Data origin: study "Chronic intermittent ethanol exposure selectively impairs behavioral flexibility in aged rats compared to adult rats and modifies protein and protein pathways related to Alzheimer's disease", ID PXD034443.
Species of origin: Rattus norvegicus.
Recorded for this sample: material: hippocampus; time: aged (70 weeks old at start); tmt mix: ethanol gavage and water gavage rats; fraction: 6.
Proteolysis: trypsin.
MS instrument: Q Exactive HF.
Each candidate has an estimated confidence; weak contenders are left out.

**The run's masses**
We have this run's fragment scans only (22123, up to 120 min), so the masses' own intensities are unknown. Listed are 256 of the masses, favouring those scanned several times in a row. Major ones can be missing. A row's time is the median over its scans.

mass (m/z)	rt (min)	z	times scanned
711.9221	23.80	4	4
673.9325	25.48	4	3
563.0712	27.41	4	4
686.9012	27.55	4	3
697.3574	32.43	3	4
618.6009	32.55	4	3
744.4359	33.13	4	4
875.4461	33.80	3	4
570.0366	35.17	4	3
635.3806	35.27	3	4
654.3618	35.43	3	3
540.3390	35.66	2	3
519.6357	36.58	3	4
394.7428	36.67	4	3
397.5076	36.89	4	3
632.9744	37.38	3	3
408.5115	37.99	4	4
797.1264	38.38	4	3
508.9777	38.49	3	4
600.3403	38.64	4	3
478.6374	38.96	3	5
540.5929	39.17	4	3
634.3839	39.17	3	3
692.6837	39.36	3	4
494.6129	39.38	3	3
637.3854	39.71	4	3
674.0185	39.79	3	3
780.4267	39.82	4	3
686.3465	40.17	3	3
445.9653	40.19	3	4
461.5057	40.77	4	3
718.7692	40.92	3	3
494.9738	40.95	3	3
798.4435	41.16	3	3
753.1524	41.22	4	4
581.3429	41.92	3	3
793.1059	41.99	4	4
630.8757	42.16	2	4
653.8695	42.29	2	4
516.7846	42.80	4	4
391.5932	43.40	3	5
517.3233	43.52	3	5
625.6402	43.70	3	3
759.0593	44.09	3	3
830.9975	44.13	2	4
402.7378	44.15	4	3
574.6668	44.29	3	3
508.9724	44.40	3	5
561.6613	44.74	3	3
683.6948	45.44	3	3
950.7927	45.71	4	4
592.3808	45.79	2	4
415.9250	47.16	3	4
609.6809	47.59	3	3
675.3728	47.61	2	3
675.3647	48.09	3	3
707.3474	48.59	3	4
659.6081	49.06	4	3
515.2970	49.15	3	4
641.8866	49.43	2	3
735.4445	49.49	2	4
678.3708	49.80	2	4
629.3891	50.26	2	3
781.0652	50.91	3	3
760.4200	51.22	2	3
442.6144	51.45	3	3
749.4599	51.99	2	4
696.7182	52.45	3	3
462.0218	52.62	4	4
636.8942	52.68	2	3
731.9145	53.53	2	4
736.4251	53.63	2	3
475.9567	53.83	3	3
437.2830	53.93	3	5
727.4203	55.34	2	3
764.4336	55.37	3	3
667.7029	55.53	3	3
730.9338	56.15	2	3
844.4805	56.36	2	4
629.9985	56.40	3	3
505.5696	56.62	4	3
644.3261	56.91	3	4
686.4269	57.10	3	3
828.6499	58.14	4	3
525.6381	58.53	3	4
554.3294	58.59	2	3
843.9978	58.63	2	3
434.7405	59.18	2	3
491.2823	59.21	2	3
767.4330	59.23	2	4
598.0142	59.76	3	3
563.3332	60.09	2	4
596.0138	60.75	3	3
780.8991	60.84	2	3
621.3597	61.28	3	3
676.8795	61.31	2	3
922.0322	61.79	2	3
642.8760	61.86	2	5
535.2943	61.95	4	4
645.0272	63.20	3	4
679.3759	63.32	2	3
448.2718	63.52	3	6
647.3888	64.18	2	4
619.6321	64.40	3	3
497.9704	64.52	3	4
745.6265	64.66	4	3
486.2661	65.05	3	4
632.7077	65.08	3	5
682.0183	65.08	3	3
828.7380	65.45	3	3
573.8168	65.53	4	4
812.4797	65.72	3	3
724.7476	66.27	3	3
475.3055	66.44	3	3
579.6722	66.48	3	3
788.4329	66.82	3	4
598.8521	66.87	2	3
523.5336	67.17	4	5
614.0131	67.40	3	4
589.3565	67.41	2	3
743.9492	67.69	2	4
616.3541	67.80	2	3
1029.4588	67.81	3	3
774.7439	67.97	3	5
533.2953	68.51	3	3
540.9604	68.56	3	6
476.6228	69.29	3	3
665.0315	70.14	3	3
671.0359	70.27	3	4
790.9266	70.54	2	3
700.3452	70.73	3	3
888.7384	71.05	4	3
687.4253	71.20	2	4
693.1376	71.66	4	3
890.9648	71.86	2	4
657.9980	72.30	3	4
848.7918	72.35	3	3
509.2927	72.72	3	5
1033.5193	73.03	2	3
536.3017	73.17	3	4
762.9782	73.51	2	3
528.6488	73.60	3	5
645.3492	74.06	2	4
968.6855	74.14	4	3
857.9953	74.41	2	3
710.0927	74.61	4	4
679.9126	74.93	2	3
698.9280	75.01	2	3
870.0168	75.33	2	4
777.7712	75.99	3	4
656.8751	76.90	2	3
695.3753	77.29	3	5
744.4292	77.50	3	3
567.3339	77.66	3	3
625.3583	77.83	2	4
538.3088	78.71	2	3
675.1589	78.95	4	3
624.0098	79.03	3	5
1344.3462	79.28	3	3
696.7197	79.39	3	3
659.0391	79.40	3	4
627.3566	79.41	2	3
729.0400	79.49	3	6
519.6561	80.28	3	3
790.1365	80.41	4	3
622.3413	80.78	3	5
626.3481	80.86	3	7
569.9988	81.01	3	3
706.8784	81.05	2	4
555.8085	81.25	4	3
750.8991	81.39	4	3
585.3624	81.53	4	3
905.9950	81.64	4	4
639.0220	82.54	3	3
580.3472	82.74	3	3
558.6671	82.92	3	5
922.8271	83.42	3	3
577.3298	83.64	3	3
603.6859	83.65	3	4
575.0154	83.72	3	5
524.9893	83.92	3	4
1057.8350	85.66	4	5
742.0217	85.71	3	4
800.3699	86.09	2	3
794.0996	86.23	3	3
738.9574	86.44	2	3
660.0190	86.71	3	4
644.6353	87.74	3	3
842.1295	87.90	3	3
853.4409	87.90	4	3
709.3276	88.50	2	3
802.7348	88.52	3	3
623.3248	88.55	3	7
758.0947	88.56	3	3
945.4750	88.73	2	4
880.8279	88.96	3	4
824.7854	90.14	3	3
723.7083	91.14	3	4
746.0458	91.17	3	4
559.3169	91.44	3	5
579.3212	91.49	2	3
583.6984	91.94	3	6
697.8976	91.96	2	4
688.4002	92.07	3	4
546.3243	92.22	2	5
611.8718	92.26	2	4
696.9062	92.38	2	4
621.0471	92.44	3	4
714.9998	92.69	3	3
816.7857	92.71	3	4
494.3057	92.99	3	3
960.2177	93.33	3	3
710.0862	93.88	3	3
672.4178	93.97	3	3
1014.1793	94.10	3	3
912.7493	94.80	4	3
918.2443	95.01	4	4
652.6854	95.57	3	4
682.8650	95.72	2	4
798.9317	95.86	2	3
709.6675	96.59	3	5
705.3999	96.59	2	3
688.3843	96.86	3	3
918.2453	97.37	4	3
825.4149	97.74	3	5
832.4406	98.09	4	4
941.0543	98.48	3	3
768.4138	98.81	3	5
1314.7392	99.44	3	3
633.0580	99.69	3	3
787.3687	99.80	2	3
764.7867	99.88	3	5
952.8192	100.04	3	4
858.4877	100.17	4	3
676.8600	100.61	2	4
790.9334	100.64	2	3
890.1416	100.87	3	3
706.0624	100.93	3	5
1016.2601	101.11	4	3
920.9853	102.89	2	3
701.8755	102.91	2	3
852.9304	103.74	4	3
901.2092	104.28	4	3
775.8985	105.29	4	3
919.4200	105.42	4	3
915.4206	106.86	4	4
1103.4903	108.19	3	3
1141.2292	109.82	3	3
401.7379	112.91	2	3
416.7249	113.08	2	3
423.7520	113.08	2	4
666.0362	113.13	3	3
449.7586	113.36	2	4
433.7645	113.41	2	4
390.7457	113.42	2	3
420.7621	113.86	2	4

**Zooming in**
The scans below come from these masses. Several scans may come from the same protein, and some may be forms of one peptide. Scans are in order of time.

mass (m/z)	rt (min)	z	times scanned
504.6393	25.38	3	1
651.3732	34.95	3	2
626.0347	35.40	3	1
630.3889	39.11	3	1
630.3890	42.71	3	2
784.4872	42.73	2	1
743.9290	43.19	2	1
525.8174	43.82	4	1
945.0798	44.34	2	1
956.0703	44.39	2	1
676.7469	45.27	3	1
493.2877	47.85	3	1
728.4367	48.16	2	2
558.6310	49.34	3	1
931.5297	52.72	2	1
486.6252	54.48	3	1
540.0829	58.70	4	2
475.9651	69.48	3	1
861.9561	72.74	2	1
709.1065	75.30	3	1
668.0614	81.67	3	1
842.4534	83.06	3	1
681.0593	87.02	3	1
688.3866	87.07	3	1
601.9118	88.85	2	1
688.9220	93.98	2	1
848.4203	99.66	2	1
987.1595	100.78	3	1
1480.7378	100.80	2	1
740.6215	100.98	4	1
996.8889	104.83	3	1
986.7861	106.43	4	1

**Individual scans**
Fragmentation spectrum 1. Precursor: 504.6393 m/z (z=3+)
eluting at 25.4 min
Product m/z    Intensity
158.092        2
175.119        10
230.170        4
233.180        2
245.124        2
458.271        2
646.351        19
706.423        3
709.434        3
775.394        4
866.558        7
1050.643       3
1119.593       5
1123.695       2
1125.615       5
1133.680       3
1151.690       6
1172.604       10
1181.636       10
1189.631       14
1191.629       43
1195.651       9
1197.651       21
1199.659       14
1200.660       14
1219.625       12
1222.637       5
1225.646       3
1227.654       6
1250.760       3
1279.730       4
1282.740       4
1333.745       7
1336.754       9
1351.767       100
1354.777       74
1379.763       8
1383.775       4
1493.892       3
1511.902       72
Suggested sequence: (tmtpro)-K(tmtpro)EPSTVSR
Match confidence: probable, 90%
Protein: Microtubule-associated protein 2 (Map2, P15146)
Fragment annotation: 175.12 = y1+, 646.35 = y6+, 775.39 = y7+, 866.56 = b2+, 1050.64 = b4+, 1151.69 = b5+, 1250.76 = b6+, 158.09 = y1-NH3+, 245.12 = y2-NH3+, 1133.68 = b5-H2O+, 1123.70 = a5+, 1511.90 = precursor+

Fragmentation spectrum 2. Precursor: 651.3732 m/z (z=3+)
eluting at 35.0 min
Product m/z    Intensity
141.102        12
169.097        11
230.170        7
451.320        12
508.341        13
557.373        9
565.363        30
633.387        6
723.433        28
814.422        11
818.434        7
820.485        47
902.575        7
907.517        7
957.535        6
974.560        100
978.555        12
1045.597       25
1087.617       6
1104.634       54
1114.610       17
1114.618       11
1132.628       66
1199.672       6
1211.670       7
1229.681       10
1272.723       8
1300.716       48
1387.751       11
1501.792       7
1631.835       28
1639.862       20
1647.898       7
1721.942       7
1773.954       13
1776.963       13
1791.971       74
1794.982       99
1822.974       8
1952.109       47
Suggested sequence: (tmtpro)-RLPSTDASPASGGK(tmtpro)
Match confidence: secure, 99%
Protein: RAB22A, member RAS oncogene family (Predicted), isoform CRA_b (Rab22a, A0A9K3Y893)
Fragment annotation: 451.32 = y1+, 508.34 = y2+, 565.36 = y3+, 723.43 = y5+, 820.49 = y6+, 907.52 = y7+, 978.56 = y8+, 974.56 = b6+, 1045.60 = b7+, 1132.63 = b8+, 1229.68 = b9+, 1300.72 = b10+, 1387.75 = b11+, 1501.79 = b13+, 557.37 = b2-NH3+, 957.54 = b6-NH3+, 1114.62 = b8-H2O+, 1211.67 = b9-H2O+, 1104.63 = a8+, 1272.72 = a10+, 1952.11 = precursor+, 141.10 = int(PA-CO), 169.10 = int(PA)

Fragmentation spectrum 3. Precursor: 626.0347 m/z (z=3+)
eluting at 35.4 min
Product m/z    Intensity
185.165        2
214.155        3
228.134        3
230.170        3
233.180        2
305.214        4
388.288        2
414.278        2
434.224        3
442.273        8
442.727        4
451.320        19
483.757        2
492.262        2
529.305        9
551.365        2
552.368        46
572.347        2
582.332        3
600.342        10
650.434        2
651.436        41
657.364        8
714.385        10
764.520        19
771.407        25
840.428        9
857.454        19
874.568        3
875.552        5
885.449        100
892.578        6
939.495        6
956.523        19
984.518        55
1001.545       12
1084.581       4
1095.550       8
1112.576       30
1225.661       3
Suggested sequence: (tmtpro)-HSAGGGNVQIVTK(tmtpro)
Match confidence: secure, 99%
Protein: Microtubule-associated protein 2 (Map2, P15146)
Fragment annotation: 451.32 = y1+, 552.37 = y2+, 651.44 = y3+, 764.52 = y4+, 892.58 = y5+, 442.27 = b1+, 529.31 = b2+, 600.34 = b3+, 657.36 = b4+, 714.39 = b5+, 771.41 = b6+, 885.45 = b7+, 984.52 = b8+, 1112.58 = b9+, 1225.66 = b10+, 874.57 = y5-H2O+, 875.55 = y5-NH3+, 582.33 = b3-H2O+, 434.22 = b7-H2O++, 483.76 = b8-H2O++, 1095.55 = b9-NH3+, 414.28 = a1+, 572.35 = a3+, 857.45 = a7+, 956.52 = a8+, 1084.58 = a9+, 228.13 = int(VQ), 305.21 = whole tag

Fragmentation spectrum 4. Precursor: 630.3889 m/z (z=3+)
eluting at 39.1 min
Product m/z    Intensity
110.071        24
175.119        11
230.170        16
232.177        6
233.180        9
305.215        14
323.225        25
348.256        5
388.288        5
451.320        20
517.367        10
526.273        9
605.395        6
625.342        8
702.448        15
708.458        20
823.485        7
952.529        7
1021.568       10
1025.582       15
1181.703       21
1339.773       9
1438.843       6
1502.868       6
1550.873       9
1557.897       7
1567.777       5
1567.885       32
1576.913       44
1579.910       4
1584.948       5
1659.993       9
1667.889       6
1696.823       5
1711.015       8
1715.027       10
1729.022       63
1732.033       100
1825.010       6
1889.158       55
Suggested sequence: (tmtpro)-SK(tmtpro)IEDGTVK(tmtpro)
Match confidence: probable, 90%
Protein: 3-alpha-hydroxysteroid dehydrogenase (Akr1c9, P23457) (or a close relative)
Fragment annotation: 451.32 = y1+, 708.46 = y4+, 823.49 = y5+, 952.53 = y6+, 1181.70 = b5+, 1339.77 = b7+, 1438.84 = b8+, 1889.16 = precursor+, 305.22 = whole tag

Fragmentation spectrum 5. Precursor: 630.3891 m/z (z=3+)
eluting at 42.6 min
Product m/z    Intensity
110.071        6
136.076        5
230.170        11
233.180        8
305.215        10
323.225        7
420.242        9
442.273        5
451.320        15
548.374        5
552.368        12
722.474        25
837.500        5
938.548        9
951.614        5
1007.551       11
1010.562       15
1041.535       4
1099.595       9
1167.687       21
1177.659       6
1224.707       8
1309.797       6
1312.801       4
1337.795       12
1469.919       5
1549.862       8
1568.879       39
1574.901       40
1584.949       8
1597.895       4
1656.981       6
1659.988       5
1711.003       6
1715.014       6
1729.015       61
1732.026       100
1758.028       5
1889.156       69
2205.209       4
Suggested sequence: (tmtpro)-DK(tmtpro)VTDGITK(tmtpro)
Match confidence: secure, 99%
Protein: Microtubule-associated protein 2 (Map2, P15146)
Fragment annotation: 451.32 = y1+, 552.37 = y2+, 722.47 = y4+, 837.50 = y5+, 938.55 = y6+, 1469.92 = y8+, 420.24 = b1+, 951.61 = b3+, 1167.69 = b5+, 1224.71 = b6+, 1337.80 = b7+, 1309.80 = a7+, 1889.16 = precursor+, 305.22 = whole tag

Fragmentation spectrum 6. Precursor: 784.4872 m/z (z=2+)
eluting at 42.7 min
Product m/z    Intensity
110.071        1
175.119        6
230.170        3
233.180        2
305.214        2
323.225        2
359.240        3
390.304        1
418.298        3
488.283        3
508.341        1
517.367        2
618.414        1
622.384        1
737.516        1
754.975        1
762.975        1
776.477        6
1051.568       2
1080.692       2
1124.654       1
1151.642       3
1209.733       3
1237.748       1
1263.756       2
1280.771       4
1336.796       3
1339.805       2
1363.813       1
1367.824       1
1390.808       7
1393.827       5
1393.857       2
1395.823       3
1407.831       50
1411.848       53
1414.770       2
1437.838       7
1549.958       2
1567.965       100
Suggested sequence: (tmtpro)-K(tmtpro)TLEEAIR
Match confidence: probable, 90%
Protein: Annexin (Anxa11, F7FLB7)
Fragment annotation: 175.12 = y1+, 359.24 = y3+, 488.28 = y4+, 737.52 = b1+, 1080.69 = b4+, 1209.73 = b5+, 1280.77 = b6+, 1393.86 = b7+, 1567.97 = precursor+, 305.21 = whole tag

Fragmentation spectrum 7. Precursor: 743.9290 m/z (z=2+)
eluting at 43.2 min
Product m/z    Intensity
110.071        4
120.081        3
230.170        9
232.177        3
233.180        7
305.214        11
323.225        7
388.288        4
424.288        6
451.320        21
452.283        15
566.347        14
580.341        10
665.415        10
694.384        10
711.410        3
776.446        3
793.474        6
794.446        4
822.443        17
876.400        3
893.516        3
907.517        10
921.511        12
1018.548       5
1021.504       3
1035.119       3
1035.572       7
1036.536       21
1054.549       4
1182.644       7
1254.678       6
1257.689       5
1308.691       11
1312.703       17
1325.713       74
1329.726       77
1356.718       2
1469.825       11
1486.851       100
Suggested sequence: (tmtpro)-FQNQVDK(tmtpro)
Match confidence: secure, 99%
Protein: Choline-phosphate cytidylyltransferase B (Pcyt1b, Q9QZC4)
Fragment annotation: 451.32 = y1+, 566.35 = y2+, 665.42 = y3+, 793.47 = y4+, 907.52 = y5+, 1035.57 = y6+, 452.28 = b1+, 580.34 = b2+, 694.38 = b3+, 822.44 = b4+, 921.51 = b5+, 1036.54 = b6+, 776.45 = y4-NH3+, 1018.55 = y6-NH3+, 424.29 = a1+, 794.45 = a4+, 893.52 = a5+, 1486.85 = precursor+, 120.08 = Imm-F, 305.21 = whole tag

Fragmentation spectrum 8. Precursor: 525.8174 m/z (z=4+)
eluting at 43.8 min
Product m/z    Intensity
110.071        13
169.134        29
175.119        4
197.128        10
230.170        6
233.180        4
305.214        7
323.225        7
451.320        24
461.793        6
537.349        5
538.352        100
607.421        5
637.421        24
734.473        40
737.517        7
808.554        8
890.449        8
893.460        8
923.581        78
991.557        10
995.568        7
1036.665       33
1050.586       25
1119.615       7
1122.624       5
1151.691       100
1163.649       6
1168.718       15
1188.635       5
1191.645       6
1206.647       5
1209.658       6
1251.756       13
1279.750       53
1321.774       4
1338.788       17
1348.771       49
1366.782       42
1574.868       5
Suggested sequence: (tmtpro)-K(tmtpro)ADIDQSPVSK(tmtpro)
Match confidence: secure, 99%
Protein: Peptidyl-prolyl cis-trans isomerase G (Ppig, O55035)
Fragment annotation: 451.32 = y1+, 538.35 = y2+, 637.42 = y3+, 734.47 = y4+, 737.52 = b1+, 808.55 = b2+, 923.58 = b3+, 1036.67 = b4+, 1151.69 = b5+, 1279.75 = b6+, 1366.78 = b7+, 1348.77 = b7-H2O+, 1251.76 = a6+, 1338.79 = a7+, 169.13 = int(PV-CO), 197.13 = int(PV), 305.21 = whole tag

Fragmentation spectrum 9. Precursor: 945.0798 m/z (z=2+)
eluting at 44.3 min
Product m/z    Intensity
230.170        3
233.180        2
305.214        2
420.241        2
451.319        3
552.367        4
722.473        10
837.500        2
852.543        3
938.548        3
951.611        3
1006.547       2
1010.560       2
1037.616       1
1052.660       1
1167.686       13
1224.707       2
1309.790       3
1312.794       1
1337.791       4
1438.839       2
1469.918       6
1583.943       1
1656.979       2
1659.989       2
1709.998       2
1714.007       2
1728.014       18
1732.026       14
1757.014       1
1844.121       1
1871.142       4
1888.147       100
The same neutral mass as scan 5, at another charge, but 2 min later. Recurring here: that scan's b6+, b7+, y1+, y2+, y4+, y5+, y6+ and y8+.
Suggested sequence: (tmtpro)-DK(tmtpro)VTDGITK(tmtpro)
Match confidence: secure, 99%
Protein: Microtubule-associated protein 2 (Map2, P15146)
Fragment annotation: 451.32 = y1+, 552.37 = y2+, 722.47 = y4+, 837.50 = y5+, 938.55 = y6+, 1037.62 = y7+, 1469.92 = y8+, 420.24 = b1+, 852.54 = b2+, 951.61 = b3+, 1052.66 = b4+, 1167.69 = b5+, 1224.71 = b6+, 1337.79 = b7+, 1438.84 = b8+, 1309.79 = a7+, 305.21 = whole tag

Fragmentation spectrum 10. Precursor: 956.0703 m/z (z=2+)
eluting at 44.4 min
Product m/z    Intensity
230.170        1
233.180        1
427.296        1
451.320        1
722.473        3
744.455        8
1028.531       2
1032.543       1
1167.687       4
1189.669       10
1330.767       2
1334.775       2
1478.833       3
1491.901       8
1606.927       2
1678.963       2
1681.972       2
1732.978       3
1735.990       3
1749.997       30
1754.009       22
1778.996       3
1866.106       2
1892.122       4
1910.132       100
Suggested sequence: (tmtpro)-DK(tmtpro)VTDGITK(tmtpro) and a sodium ion in place of a proton (+21.982 Da), position not fixed by the fragments
Match confidence: uncertain, 40%
Competing matches: something unlisted (uncertain, 60%)
Protein: Microtubule-associated protein 2 (Map2, P15146), if the peptide is right
Fragment annotation: 451.32 = y1+, 722.47 = y4+, 1491.90 = y8+, 1189.67 = b5+

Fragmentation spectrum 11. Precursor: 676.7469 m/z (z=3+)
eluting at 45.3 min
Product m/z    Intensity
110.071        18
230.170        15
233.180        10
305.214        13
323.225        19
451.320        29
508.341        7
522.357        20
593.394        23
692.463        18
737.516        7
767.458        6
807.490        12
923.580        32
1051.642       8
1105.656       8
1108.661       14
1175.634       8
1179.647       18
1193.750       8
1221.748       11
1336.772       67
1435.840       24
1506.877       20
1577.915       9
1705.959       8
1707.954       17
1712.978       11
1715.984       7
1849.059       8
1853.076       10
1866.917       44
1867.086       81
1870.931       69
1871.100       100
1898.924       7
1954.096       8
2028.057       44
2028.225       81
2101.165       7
Suggested sequence: (tmtpro)-K(tmtpro)ADQGLDVAAK(tmtpro)
Match confidence: secure, 99%
Protein: Microtubule-associated protein 2 (Map2, P15146)
Fragment annotation: 451.32 = y1+, 522.36 = y2+, 593.39 = y3+, 692.46 = y4+, 807.49 = y5+, 1105.66 = y8+, 737.52 = b1+, 923.58 = b3+, 1051.64 = b4+, 1108.66 = b5+, 1221.75 = b6+, 1336.77 = b7+, 1435.84 = b8+, 1506.88 = b9+, 1577.92 = b10+, 1193.75 = a6+, 2028.23 = precursor+, 305.21 = whole tag

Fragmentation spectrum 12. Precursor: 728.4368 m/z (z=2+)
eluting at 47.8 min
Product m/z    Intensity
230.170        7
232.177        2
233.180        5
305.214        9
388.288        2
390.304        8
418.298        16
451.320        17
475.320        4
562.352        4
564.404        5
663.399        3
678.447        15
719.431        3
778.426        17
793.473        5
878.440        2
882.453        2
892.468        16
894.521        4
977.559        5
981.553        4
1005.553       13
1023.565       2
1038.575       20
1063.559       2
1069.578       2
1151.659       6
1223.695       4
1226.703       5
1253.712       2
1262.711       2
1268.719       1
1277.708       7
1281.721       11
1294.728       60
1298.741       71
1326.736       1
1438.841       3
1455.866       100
Suggested sequence: (tmtpro)-IGSTDNIK(tmtpro)
Match confidence: secure, 99%
Protein: Microtubule-associated protein 2 (Map2, P15146)
Fragment annotation: 451.32 = y1+, 564.40 = y2+, 678.45 = y3+, 793.47 = y4+, 894.52 = y5+, 981.55 = y6+, 1038.58 = y7+, 418.30 = b1+, 475.32 = b2+, 562.35 = b3+, 663.40 = b4+, 778.43 = b5+, 892.47 = b6+, 1005.55 = b7+, 390.30 = a1+, 977.56 = a7+, 719.43 = precursor-H2O++, 1455.87 = precursor+, 305.21 = whole tag

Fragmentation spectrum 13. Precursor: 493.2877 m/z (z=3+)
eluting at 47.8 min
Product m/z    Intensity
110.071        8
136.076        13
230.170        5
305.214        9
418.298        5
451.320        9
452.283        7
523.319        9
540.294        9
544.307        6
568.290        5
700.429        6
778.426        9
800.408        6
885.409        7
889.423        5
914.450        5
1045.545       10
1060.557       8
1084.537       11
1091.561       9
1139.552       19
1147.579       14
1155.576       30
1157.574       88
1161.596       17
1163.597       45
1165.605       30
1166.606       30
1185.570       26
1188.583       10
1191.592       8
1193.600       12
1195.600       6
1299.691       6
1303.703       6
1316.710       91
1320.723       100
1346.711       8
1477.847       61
Suggested sequence: (tmtpro)-IGSTDNIK(tmtpro) with a sodium ion in place of a proton (+21.982 Da); the site is not settled
Match confidence: uncertain, 40%
Competing matches: something unlisted (uncertain, 60%)
Protein: Microtubule-associated protein 2 (Map2, P15146), if the peptide is right
Fragment annotation: 451.32 = y1+, 1060.56 = y7+, 418.30 = b1+, 800.41 = b5+, 914.45 = b6+, 1477.85 = precursor+, 305.21 = whole tag

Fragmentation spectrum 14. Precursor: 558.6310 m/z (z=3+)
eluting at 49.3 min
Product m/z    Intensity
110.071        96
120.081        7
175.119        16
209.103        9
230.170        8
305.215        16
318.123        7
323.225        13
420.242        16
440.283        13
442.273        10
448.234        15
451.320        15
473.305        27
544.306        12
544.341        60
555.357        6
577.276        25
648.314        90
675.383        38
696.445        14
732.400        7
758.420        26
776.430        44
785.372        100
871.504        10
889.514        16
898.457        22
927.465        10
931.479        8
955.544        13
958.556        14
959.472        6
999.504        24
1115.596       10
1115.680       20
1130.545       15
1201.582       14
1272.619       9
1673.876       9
Suggested sequence: (tmtpro)-PAAMTLHAELC(cam)R
Match confidence: secure, 99%
Protein: 1-acylglycerol-3-phosphate O-acyltransferase 7 (Lysophosphatidic acid acyltransferase, eta) (Predicted) (Lpcat4, A6HP43)
Fragment annotation: 175.12 = y1+, 448.23 = y3+, 577.28 = y4+, 648.31 = y5+, 785.37 = y6+, 898.46 = y7+, 999.50 = y8+, 1130.55 = y9+, 1201.58 = y10+, 1272.62 = y11+, 473.31 = b2+, 544.34 = b3+, 675.38 = b4+, 776.43 = b5+, 889.51 = b6+, 318.12 = y2-NH3+, 758.42 = b5-H2O+, 871.50 = b6-H2O+, 1673.88 = precursor+, 209.10 = int(HA), 110.07 = Imm-H, 305.22 = whole tag

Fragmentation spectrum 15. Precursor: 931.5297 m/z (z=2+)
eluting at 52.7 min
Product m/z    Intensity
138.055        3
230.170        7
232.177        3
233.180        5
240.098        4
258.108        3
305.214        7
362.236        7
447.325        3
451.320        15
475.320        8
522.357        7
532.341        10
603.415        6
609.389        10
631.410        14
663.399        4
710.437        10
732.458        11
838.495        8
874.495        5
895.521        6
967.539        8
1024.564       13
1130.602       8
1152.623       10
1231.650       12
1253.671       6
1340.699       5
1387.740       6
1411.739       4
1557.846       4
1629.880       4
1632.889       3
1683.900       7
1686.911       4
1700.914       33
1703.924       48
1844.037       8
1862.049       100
Suggested sequence: (tmtpro)-GLGVTYEQTSAK(tmtpro)
Match confidence: secure, 99%
Protein: Microtubule-associated protein 2 (Map2, P15146)
Fragment annotation: 451.32 = y1+, 522.36 = y2+, 609.39 = y3+, 710.44 = y4+, 838.50 = y5+, 967.54 = y6+, 1130.60 = y7+, 1231.65 = y8+, 1387.74 = y10+, 362.24 = b1+, 475.32 = b2+, 532.34 = b3+, 631.41 = b4+, 732.46 = b5+, 895.52 = b6+, 1024.56 = b7+, 1152.62 = b8+, 1253.67 = b9+, 1340.70 = b10+, 1411.74 = b11+, 447.33 = a2+, 603.42 = a4+, 1862.05 = precursor+, 240.10 = int(EQ-H2O), 258.11 = int(EQ), 305.21 = whole tag

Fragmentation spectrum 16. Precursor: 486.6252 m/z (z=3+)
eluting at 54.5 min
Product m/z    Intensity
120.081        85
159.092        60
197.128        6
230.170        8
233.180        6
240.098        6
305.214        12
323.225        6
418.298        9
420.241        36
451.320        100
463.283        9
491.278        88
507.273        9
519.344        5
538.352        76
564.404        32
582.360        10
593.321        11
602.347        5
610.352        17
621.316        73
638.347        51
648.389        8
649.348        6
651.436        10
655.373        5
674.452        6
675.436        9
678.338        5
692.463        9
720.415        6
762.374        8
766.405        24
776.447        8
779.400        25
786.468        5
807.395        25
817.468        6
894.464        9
Suggested sequence: (tmtpro)-DAFQQIK(tmtpro)
Match confidence: secure, 99%
Protein: Dipeptidyl peptidase 2 (Dpp7, Q9EPB1)
Fragment annotation: 451.32 = y1+, 564.40 = y2+, 692.46 = y3+, 420.24 = b1+, 491.28 = b2+, 638.35 = b3+, 766.41 = b4+, 894.46 = b5+, 674.45 = y3-H2O+, 675.44 = y3-NH3+, 463.28 = a2+, 610.35 = a3+, 120.08 = Imm-F, 305.21 = whole tag

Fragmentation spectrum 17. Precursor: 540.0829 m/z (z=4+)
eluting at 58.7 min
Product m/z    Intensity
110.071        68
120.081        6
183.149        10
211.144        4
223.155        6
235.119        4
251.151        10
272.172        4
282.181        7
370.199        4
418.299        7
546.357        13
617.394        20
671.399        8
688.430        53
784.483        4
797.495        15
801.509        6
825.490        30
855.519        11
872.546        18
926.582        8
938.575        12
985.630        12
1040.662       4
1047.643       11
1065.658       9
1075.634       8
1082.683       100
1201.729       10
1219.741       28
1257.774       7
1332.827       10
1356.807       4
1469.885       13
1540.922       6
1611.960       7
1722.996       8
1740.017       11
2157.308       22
Suggested sequence: (tmtpro)-LQAAHLHPIAIFIRPR
Match confidence: secure, 99%
Protein: Disks large homolog 4 (Dlg4, P31016)
Fragment annotation: 272.17 = y2+, 801.51 = y6+, 872.55 = y7+, 985.63 = y8+, 1082.68 = y9+, 1219.74 = y10+, 1332.83 = y11+, 1540.92 = y13+, 1611.96 = y14+, 1740.02 = y15+, 418.30 = b1+, 546.36 = b2+, 617.39 = b3+, 688.43 = b4+, 825.49 = b5+, 938.58 = b6+, 1075.63 = b7+, 1356.81 = b10+, 1469.89 = b11+, 784.48 = y6-NH3+, 855.52 = y7-NH3+, 1065.66 = y9-NH3+, 1723.00 = y15-NH3+, 671.40 = b4-NH3+, 797.50 = a5+, 1047.64 = a7+, 2157.31 = precursor+, 183.15 = int(PI-CO), 211.14 = int(PI), 223.16 = int(HL-CO), 235.12 = int(HP), 251.15 = int(HL), 282.18 = int(PIA), 110.07 = Imm-H, 120.08 = Imm-F

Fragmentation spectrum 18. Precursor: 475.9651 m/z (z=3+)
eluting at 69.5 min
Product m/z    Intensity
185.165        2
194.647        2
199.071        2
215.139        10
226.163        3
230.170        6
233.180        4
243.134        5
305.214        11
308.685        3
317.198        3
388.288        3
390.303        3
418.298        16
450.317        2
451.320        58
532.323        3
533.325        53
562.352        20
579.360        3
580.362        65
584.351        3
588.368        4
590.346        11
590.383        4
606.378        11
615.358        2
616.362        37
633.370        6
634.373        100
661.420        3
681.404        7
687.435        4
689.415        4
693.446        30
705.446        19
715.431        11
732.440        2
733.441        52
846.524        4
Suggested sequence: (tmtpro)-LDTVLEK(tmtpro)
Match confidence: secure, 99%
Protein: Microtubule-associated protein 2 (Map2, P15146)
Fragment annotation: 451.32 = y1+, 226.16 = y1++, 580.36 = y2+, 693.45 = y3+, 418.30 = b1+, 533.33 = b2+, 634.37 = b3+, 733.44 = b4+, 846.52 = b5+, 562.35 = y2-H2O+, 616.36 = b3-H2O+, 715.43 = b4-H2O+, 390.30 = a1+, 606.38 = a3+, 705.45 = a4+, 215.14 = int(LE-CO), 243.13 = int(LE), 305.21 = whole tag

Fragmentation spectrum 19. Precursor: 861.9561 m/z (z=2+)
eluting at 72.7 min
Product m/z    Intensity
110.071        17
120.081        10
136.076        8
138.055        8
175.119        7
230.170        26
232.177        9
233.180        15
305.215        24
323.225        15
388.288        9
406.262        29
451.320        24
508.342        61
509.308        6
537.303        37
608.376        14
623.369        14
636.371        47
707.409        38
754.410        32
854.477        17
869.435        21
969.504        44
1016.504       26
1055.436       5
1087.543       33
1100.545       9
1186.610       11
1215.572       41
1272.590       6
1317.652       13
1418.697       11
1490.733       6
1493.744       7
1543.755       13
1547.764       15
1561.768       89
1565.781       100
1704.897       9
Suggested sequence: (tmtpro)-TMVAFDMDGK(tmtpro)
Match confidence: secure, 99%
Protein: N-alpha-acetyltransferase 35, NatC auxiliary subunit (Naa35, Q6DKG0)
Fragment annotation: 451.32 = y1+, 508.34 = y2+, 623.37 = y3+, 754.41 = y4+, 869.44 = y5+, 1016.50 = y6+, 1087.54 = y7+, 1186.61 = y8+, 1317.65 = y9+, 406.26 = b1+, 537.30 = b2+, 636.37 = b3+, 707.41 = b4+, 854.48 = b5+, 969.50 = b6+, 1100.55 = b7+, 1215.57 = b8+, 1272.59 = b9+, 509.31 = a2+, 608.38 = a3+, 120.08 = Imm-F, 305.22 = whole tag

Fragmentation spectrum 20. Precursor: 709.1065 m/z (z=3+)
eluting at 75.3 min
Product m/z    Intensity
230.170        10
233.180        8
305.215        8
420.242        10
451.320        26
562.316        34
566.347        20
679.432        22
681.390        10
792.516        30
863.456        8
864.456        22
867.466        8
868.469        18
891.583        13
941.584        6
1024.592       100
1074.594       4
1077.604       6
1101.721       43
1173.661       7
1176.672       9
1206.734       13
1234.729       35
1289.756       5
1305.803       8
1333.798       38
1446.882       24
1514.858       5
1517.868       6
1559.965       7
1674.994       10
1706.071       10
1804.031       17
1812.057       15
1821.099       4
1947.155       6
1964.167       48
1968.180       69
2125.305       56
Suggested sequence: (tmtpro)-DGK(tmtpro)DPLVLLDK(tmtpro)
Match confidence: secure, 99%
Protein: Reticulon-3 (Rtn3, Q6RJR6)
Fragment annotation: 451.32 = y1+, 566.35 = y2+, 679.43 = y3+, 792.52 = y4+, 891.58 = y5+, 1101.72 = y7+, 1706.07 = y10+, 420.24 = b1+, 1024.59 = b4+, 1234.73 = b6+, 1333.80 = b7+, 1446.88 = b8+, 1559.97 = b9+, 1674.99 = b10+, 1206.73 = a6+, 1305.80 = a7+, 2125.31 = precursor+, 305.22 = whole tag

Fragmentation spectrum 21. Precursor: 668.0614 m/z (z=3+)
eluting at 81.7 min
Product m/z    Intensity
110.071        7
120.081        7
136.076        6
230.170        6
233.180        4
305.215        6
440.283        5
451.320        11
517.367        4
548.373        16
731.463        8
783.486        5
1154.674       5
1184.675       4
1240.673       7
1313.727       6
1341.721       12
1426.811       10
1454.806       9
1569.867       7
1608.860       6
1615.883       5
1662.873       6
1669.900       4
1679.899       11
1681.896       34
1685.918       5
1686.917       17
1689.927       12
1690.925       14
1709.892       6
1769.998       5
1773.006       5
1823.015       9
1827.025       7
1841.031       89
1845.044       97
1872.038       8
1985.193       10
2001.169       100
Suggested sequence: (tmtpro)-SILTEQLETIPK(tmtpro) with a sodium ion in place of a proton (+21.982 Da); the site is not settled
Match confidence: uncertain, 40%
Competing matches: something unlisted (uncertain, 60%)
Protein: Microtubule-associated protein 2 (Map2, P15146), if the peptide is right
Fragment annotation: 451.32 = y1+, 548.37 = y2+, 1154.67 = y7+, 1240.67 = b8+, 1341.72 = b9+, 1454.81 = b10+, 1313.73 = a9+, 1426.81 = a10+, 305.22 = whole tag

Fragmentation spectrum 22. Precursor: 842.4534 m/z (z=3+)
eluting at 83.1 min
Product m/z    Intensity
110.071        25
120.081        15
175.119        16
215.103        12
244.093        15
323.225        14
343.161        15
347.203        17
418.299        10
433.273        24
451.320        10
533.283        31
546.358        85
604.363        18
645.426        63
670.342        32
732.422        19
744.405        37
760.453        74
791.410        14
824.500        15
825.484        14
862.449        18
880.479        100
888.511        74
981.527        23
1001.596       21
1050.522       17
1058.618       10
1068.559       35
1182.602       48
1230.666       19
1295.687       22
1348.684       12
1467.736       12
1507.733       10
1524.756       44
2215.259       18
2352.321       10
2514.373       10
Suggested sequence: (tmtpro)-GAIVDQLGGDLNSTPLHWATR
Match confidence: secure, 99%
Protein: Palmitoyltransferase ZDHHC17 (Zdhhc17, E9PTT0)
Fragment annotation: 175.12 = y1+, 347.20 = y3+, 533.28 = y4+, 670.34 = y5+, 880.48 = y7+, 981.53 = y8+, 1068.56 = y9+, 1182.60 = y10+, 1295.69 = y11+, 1467.74 = y13+, 1524.76 = y14+, 433.27 = b2+, 546.36 = b3+, 645.43 = b4+, 760.45 = b5+, 888.51 = b6+, 1001.60 = b7+, 1058.62 = b8+, 1230.67 = b10+, 1507.73 = y14-NH3+, 215.10 = int(VD), 244.09 = int(DQ), 343.16 = int(VDQ), 110.07 = Imm-H

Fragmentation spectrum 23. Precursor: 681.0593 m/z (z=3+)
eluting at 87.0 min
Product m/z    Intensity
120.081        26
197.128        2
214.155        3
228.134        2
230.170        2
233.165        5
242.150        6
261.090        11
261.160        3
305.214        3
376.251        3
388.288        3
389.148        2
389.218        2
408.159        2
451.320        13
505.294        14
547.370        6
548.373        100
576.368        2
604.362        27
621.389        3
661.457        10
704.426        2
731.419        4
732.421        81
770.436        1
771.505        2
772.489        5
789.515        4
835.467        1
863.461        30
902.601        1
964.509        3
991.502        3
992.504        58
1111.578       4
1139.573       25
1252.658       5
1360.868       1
Suggested sequence: (tmtpro)-AEVQMEFIQLPK(tmtpro)
Match confidence: secure, 99%
Protein: Microtubule-associated protein 2 (Map2, P15146)
Fragment annotation: 451.32 = y1+, 548.37 = y2+, 661.46 = y3+, 789.52 = y4+, 902.60 = y5+, 376.25 = b1+, 505.29 = b2+, 604.36 = b3+, 732.42 = b4+, 863.46 = b5+, 992.50 = b6+, 1139.57 = b7+, 1252.66 = b8+, 771.51 = y4-H2O+, 772.49 = y4-NH3+, 576.37 = a3+, 704.43 = a4+, 835.47 = a5+, 964.51 = a6+, 1111.58 = a7+, 214.16 = int(IQ-CO), 228.13 = int(VQ), 233.17 = int(FI-CO), 242.15 = int(IQ), 261.09 = int(ME), 261.16 = int(FI), 389.15 = int(QME), 389.22 = int(FIQ), 408.16 = int(MEF), 120.08 = Imm-F, 305.21 = whole tag

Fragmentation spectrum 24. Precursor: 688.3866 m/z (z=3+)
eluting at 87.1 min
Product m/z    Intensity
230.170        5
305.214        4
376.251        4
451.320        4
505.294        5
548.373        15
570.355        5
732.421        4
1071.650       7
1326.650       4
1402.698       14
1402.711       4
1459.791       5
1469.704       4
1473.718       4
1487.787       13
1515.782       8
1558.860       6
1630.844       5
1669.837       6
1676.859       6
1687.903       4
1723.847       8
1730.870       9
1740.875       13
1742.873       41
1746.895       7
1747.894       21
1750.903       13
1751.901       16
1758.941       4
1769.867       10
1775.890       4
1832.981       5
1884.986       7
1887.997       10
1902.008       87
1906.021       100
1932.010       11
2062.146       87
Suggested sequence: (tmtpro)-AEVQMEFIQLPK(tmtpro) with a sodium ion in place of a proton (+21.982 Da); the site is not settled
Match confidence: uncertain, 40%
Competing matches: something unlisted (uncertain, 60%)
Protein: Microtubule-associated protein 2 (Map2, P15146), if the peptide is right
Fragment annotation: 451.32 = y1+, 548.37 = y2+, 1459.79 = y9+, 1558.86 = y10+, 1687.90 = y11+, 376.25 = b1+, 505.29 = b2+, 732.42 = b4+, 1402.70 = b9+, 1515.78 = b10+, 1487.79 = a10+, 305.21 = whole tag

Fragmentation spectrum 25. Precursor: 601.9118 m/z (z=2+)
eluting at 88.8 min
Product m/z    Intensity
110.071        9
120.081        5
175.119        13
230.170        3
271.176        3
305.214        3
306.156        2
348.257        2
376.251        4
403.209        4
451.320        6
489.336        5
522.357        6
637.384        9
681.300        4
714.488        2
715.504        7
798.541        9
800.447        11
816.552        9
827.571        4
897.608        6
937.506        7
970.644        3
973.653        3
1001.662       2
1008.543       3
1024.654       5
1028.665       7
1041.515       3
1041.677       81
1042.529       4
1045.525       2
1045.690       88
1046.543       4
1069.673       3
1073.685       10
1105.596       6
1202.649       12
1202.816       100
Suggested sequence: (tmtpro)-ALLLTVLR
Match confidence: probable, 90%
Protein: Cullin-9 (Cul9, A0A0G2K652)
Fragment annotation: 175.12 = y1+, 714.49 = y6+, 827.57 = y7+, 376.25 = b1+, 489.34 = b2+, 715.50 = b4+, 816.55 = b5+, 271.18 = y2-NH3+, 798.54 = b5-H2O+, 897.61 = b6-H2O+, 348.26 = a1+, 1202.82 = precursor+, 305.21 = whole tag

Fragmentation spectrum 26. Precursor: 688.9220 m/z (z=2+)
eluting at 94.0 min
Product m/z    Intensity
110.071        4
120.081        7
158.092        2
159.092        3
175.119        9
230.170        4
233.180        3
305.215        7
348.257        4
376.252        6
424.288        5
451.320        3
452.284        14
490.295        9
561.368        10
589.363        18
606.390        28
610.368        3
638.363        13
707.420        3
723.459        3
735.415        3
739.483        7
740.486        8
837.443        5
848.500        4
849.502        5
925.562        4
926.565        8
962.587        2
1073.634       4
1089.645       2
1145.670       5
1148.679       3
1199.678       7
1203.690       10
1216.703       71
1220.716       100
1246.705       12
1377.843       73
Suggested sequence: (tmtpro)-FWPIIQIR
Match confidence: secure, 99%
Protein: Cullin-9 (Cul9, A0A0G2K652)
Fragment annotation: 175.12 = y1+, 739.48 = y6+, 925.56 = y7+, 452.28 = b1+, 638.36 = b2+, 735.42 = b3+, 848.50 = b4+, 1089.65 = b6+, 158.09 = y1-NH3+, 424.29 = a1+, 610.37 = a2+, 707.42 = a3+, 120.08 = Imm-F, 159.09 = Imm-W, 305.22 = whole tag

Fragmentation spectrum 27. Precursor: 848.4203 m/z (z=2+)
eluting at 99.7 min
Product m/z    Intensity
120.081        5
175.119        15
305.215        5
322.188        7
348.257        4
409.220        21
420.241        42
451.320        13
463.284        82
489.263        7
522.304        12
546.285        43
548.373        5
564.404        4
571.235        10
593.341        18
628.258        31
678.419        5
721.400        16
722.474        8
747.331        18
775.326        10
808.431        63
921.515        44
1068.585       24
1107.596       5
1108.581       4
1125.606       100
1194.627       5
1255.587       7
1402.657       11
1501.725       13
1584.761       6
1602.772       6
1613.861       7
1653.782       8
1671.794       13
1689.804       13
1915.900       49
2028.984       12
Suggested sequence: (tmtpro)-DC(triox)GFLSQALSFR
Match confidence: probable, 90%
Protein: Disks large homolog 4 (Dlg4, P31016)
Fragment annotation: 175.12 = y1+, 322.19 = y2+, 409.22 = y3+, 522.30 = y4+, 593.34 = y5+, 721.40 = y6+, 808.43 = y7+, 921.52 = y8+, 1068.59 = y9+, 1125.61 = y10+, 420.24 = b1+, 571.24 = b2+, 628.26 = b3+, 775.33 = b4+, 1107.60 = y10-H2O+, 1108.58 = y10-NH3+, 747.33 = a4+, 120.08 = Imm-F, 305.22 = whole tag

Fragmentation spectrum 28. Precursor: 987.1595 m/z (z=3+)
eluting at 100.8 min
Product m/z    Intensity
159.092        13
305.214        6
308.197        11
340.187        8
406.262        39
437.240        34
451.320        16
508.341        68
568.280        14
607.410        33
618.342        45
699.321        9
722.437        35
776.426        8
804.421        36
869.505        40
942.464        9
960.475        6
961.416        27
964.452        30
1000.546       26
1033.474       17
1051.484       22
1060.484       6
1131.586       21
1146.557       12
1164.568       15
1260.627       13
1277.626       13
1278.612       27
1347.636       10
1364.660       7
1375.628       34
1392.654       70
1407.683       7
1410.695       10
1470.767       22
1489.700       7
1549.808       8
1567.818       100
Suggested sequence: (tmtpro)-TPDWC(cam)SLNNPPLEMMFDVGK(tmtpro)
Match confidence: secure, 99%
Protein: Actin related protein 10 (Actr10, A0A8I6A8R4)
Fragment annotation: 451.32 = y1+, 508.34 = y2+, 607.41 = y3+, 722.44 = y4+, 869.51 = y5+, 1000.55 = y6+, 1131.59 = y7+, 1260.63 = y8+, 1470.77 = y10+, 1567.82 = y11+, 406.26 = b1+, 618.34 = b3+, 804.42 = b4+, 964.45 = b5+, 1051.48 = b6+, 1164.57 = b7+, 1278.61 = b8+, 1392.65 = b9+, 1489.70 = b10+, 1549.81 = y11-H2O+, 1033.47 = b6-H2O+, 1146.56 = b7-H2O+, 1375.63 = b9-NH3+, 776.43 = a4+, 1364.66 = a9+, 308.20 = int(PPL), 340.19 = int(PLE), 437.24 = int(PPLE), 568.28 = int(PPLEM), 699.32 = int(PPLEMM), 159.09 = Imm-W, 305.21 = whole tag

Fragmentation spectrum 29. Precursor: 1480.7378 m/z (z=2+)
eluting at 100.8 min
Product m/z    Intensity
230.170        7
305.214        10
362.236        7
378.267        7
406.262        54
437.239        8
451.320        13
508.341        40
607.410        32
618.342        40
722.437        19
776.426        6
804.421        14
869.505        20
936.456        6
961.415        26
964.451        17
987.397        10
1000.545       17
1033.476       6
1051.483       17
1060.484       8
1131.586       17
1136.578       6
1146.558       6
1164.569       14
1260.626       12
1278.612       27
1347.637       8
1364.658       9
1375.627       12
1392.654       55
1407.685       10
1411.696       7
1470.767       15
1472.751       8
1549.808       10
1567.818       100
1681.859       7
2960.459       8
Suggested sequence: (tmtpro)-TPDWC(cam)SLNNPPLEMMFDVGK(tmtpro) isolated at M+1
Match confidence: secure, 99%
Protein: Actin related protein 10 (Actr10, A0A8I6A8R4)
Fragment annotation: 451.32 = y1+, 508.34 = y2+, 607.41 = y3+, 722.44 = y4+, 869.51 = y5+, 1000.55 = y6+, 1131.59 = y7+, 1260.63 = y8+, 1470.77 = y10+, 1567.82 = y11+, 1681.86 = y12+, 406.26 = b1+, 618.34 = b3+, 804.42 = b4+, 964.45 = b5+, 1051.48 = b6+, 1164.57 = b7+, 1278.61 = b8+, 1392.65 = b9+, 1549.81 = y11-H2O+, 1033.48 = b6-H2O+, 1146.56 = b7-H2O+, 1375.63 = b9-NH3+, 378.27 = a1+, 776.43 = a4+, 936.46 = a5+, 1136.58 = a7+, 1364.66 = a9+, 437.24 = int(PPLE), 305.21 = whole tag

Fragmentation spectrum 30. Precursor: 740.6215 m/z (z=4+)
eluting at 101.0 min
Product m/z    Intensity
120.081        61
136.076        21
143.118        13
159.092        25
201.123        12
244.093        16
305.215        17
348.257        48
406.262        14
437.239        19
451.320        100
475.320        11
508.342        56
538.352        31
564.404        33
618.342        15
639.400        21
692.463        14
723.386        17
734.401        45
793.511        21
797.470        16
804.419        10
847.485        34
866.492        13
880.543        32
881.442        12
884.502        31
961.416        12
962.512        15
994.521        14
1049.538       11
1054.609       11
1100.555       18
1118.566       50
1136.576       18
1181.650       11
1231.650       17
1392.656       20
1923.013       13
Same neutral mass as scan 28, in a different charge state and at about the same time. The peaks in common include that scan's b1+, b3+, b4+, b9+, y1+ and y2+.
Suggested sequence: (tmtpro)-TPDWC(cam)SLNNPPLEMMFDVGK(tmtpro)
Match confidence: probable, 90%
Protein: Actin related protein 10 (Actr10, A0A8I6A8R4)
Fragment annotation: 451.32 = y1+, 508.34 = y2+, 406.26 = b1+, 618.34 = b3+, 804.42 = b4+, 1392.66 = b9+, 475.32 = a2+, 437.24 = int(PPLE), 120.08 = Imm-F, 159.09 = Imm-W, 305.22 = whole tag

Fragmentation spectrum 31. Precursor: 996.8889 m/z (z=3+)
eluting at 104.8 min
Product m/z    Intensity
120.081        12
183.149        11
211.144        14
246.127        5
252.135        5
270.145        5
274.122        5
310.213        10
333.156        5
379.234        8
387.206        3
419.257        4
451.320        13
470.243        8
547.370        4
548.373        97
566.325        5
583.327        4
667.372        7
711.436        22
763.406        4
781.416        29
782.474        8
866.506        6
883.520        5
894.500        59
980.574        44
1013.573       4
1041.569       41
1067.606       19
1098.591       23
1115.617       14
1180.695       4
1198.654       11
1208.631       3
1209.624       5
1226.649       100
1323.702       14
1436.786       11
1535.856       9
Suggested sequence: (tmtpro)-NFTNLFGQPLVC(cam)LLSPTAYPK(tmtpro)
Match confidence: secure, 99%
Protein: Protein SCAI (Scai, A0A8I6GB80)
Fragment annotation: 451.32 = y1+, 548.37 = y2+, 711.44 = y3+, 782.47 = y4+, 883.52 = y5+, 980.57 = y6+, 1067.61 = y7+, 1180.70 = y8+, 419.26 = b1+, 566.33 = b2+, 667.37 = b3+, 781.42 = b4+, 894.50 = b5+, 1041.57 = b6+, 1098.59 = b7+, 1226.65 = b8+, 1323.70 = b9+, 1436.79 = b10+, 1535.86 = b11+, 763.41 = b4-H2O+, 1208.63 = b8-H2O+, 1209.62 = b8-NH3+, 866.51 = a5+, 1013.57 = a6+, 1198.65 = a8+, 183.15 = int(PL-CO), 211.14 = int(PL), 246.13 = int(C(cam)L-CO), 252.14 = int(PTA-H2O), 270.15 = int(PTA), 274.12 = int(C(cam)L), 310.21 = int(PLV), 333.16 = int(FGQ), 387.21 = int(C(cam)LL), 470.24 = int(PLVC(cam)), 583.33 = int(PLVC(cam)L), 120.08 = Imm-F

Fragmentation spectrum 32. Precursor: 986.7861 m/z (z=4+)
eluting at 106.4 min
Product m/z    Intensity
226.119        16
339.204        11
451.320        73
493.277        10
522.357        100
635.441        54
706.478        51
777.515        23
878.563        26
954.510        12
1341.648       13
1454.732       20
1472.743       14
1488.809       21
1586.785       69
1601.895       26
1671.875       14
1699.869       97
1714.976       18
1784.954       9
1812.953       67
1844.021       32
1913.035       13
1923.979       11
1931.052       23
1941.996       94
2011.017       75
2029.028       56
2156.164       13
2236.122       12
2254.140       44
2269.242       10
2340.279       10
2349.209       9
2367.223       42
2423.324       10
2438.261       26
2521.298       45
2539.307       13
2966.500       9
Suggested sequence: (tmtpro)-RLS(ph)NVSSSGSINLLESPQLATLAEDVTAALAK(tmtpro)
Match confidence: outside chance, 35%
Competing matches: (tmtpro)-RLSNVSSS(ph)GSINLLESPQLATLAEDVTAALAK(tmtpro) (outside chance, 20%); (tmtpro)-RLSNVSS(ph)SGSINLLESPQLATLAEDVTAALAK(tmtpro) (outside chance, 20%); (tmtpro)-RLSNVS(ph)SSGSINLLESPQLATLAEDVTAALAK(tmtpro) (outside chance, 15%)
Protein: Microtubule-associated protein 2 (Map2, P15146)
Fragment annotation for the first candidate: 451.32 = y1+, 522.36 = y2+, 635.44 = y3+, 706.48 = y4+, 777.52 = y5+, 878.56 = y6+, 954.51 = b5+, 1472.74 = b11+, 1586.79 = b12+, 1699.87 = b13+, 1812.95 = b14+, 1942.00 = b15+, 2029.03 = b16+, 2254.14 = b18+, 2367.22 = b19+, 2438.26 = b20+, 2539.31 = b21+, 1341.65 = b10-H2O+, 1454.73 = b11-H2O+, 1488.81 = b12-H3PO4+, 1601.90 = b13-H3PO4+, 1714.98 = b14-H3PO4+, 1844.02 = b15-H3PO4+, 1923.98 = b15-H2O+, 1931.05 = b16-H3PO4+, 2011.02 = b16-H2O+, 2156.16 = b18-H3PO4+, 2236.12 = b18-H2O+, 2269.24 = b19-H3PO4+, 2349.21 = b19-H2O+, 2340.28 = b20-H3PO4+, 2521.30 = b21-H2O+, 1671.88 = a13+, 1784.95 = a14+, 226.12 = int(PQ), 339.20 = int(PQL)

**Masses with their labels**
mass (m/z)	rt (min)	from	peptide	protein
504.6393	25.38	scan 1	(tmtpro)-K(tmtpro)EPSTVSR	Map2
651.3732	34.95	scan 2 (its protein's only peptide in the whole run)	(tmtpro)-RLPSTDASPASGGK(tmtpro)	Rab22a (rests on one peptide)
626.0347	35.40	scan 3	(tmtpro)-HSAGGGNVQIVTK(tmtpro)	Map2
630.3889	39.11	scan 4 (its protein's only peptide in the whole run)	(tmtpro)-SK(tmtpro)IEDGTVK(tmtpro)	Akr1c9 (or a close relative) (rests on one peptide)
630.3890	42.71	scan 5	(tmtpro)-DK(tmtpro)VTDGITK(tmtpro)	Map2
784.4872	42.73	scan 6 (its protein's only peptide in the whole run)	(tmtpro)-K(tmtpro)TLEEAIR	Anxa11 (rests on one peptide)
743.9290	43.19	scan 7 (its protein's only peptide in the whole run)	(tmtpro)-FQNQVDK(tmtpro)	Pcyt1b (rests on one peptide)
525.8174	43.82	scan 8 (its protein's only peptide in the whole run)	(tmtpro)-K(tmtpro)ADIDQSPVSK(tmtpro)	Ppig (rests on one peptide)
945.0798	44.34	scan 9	(tmtpro)-DK(tmtpro)VTDGITK(tmtpro)	Map2
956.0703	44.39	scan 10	(tmtpro)-DK(tmtpro)VTDGITK(tmtpro) + a sodium ion in place of a proton (+21.982 Da) (site open) (only a guess)	Map2, if the peptide is right
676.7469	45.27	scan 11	(tmtpro)-K(tmtpro)ADQGLDVAAK(tmtpro)	Map2
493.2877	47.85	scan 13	(tmtpro)-IGSTDNIK(tmtpro) + a sodium ion in place of a proton (+21.982 Da) (site open) (only a guess)	Map2, if the peptide is right
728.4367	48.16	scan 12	(tmtpro)-IGSTDNIK(tmtpro)	Map2
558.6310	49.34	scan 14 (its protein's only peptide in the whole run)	(tmtpro)-PAAMTLHAELC(cam)R	Lpcat4 (rests on one peptide)
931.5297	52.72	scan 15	(tmtpro)-GLGVTYEQTSAK(tmtpro)	Map2
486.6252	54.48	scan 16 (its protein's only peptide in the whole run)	(tmtpro)-DAFQQIK(tmtpro)	Dpp7 (rests on one peptide)
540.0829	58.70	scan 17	(tmtpro)-LQAAHLHPIAIFIRPR	Dlg4
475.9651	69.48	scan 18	(tmtpro)-LDTVLEK(tmtpro)	Map2
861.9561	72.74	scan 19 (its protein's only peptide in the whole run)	(tmtpro)-TMVAFDMDGK(tmtpro)	Naa35 (rests on one peptide)
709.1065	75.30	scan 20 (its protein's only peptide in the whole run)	(tmtpro)-DGK(tmtpro)DPLVLLDK(tmtpro)	Rtn3 (rests on one peptide)
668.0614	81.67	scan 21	(tmtpro)-SILTEQLETIPK(tmtpro) plus a sodium ion in place of a proton (+21.982 Da), site not determined (only a guess)	Map2, if the peptide is right
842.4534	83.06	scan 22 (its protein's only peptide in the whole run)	(tmtpro)-GAIVDQLGGDLNSTPLHWATR	Zdhhc17 (rests on one peptide)
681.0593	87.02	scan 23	(tmtpro)-AEVQMEFIQLPK(tmtpro)	Map2
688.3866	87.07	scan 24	(tmtpro)-AEVQMEFIQLPK(tmtpro) and a sodium ion in place of a proton (+21.982 Da), position not fixed by the fragments (only a guess)	Map2, if the peptide is right
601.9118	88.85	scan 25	(tmtpro)-ALLLTVLR	Cul9
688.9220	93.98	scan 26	(tmtpro)-FWPIIQIR	Cul9
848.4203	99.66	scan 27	(tmtpro)-DC(triox)GFLSQALSFR	Dlg4
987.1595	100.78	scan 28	(tmtpro)-TPDWC(cam)SLNNPPLEMMFDVGK(tmtpro)	Actr10
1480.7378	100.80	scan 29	(tmtpro)-TPDWC(cam)SLNNPPLEMMFDVGK(tmtpro) isolated at M+1	Actr10
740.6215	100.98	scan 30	(tmtpro)-TPDWC(cam)SLNNPPLEMMFDVGK(tmtpro)	Actr10
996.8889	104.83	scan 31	(tmtpro)-NFTNLFGQPLVC(cam)LLSPTAYPK(tmtpro)	Scai
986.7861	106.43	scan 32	(tmtpro)-RLS(ph)NVSSSGSINLLESPQLATLAEDVTAALAK(tmtpro) (site uncertain)	Map2

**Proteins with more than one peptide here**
- Scans 1, 3, 5, 9, 11, 12, 15, 18, 23 and 32: 9 peptides of Microtubule-associated protein 2 (Map2, P15146). These scans cover residues 963-969, 994-1005, 1036-1046, 1197-1208, 1455-1462, 1532-1540, 1680-1687, 1719-1731 and 1827-1858 of its 1861 residues. Scans 10, 13, 21 and 24 may belong here too.
- Scans 17 and 27: 2 peptides of Disks large homolog 4 (Dlg4, P31016). These scans cover residues 444-455 and 638-653 of its 724 residues.
- Scans 25 and 26: 2 peptides of Cullin-9 (Cul9, A0A0G2K652). These scans cover residues 1002-1009 and 1262-1269 of its 2541 residues.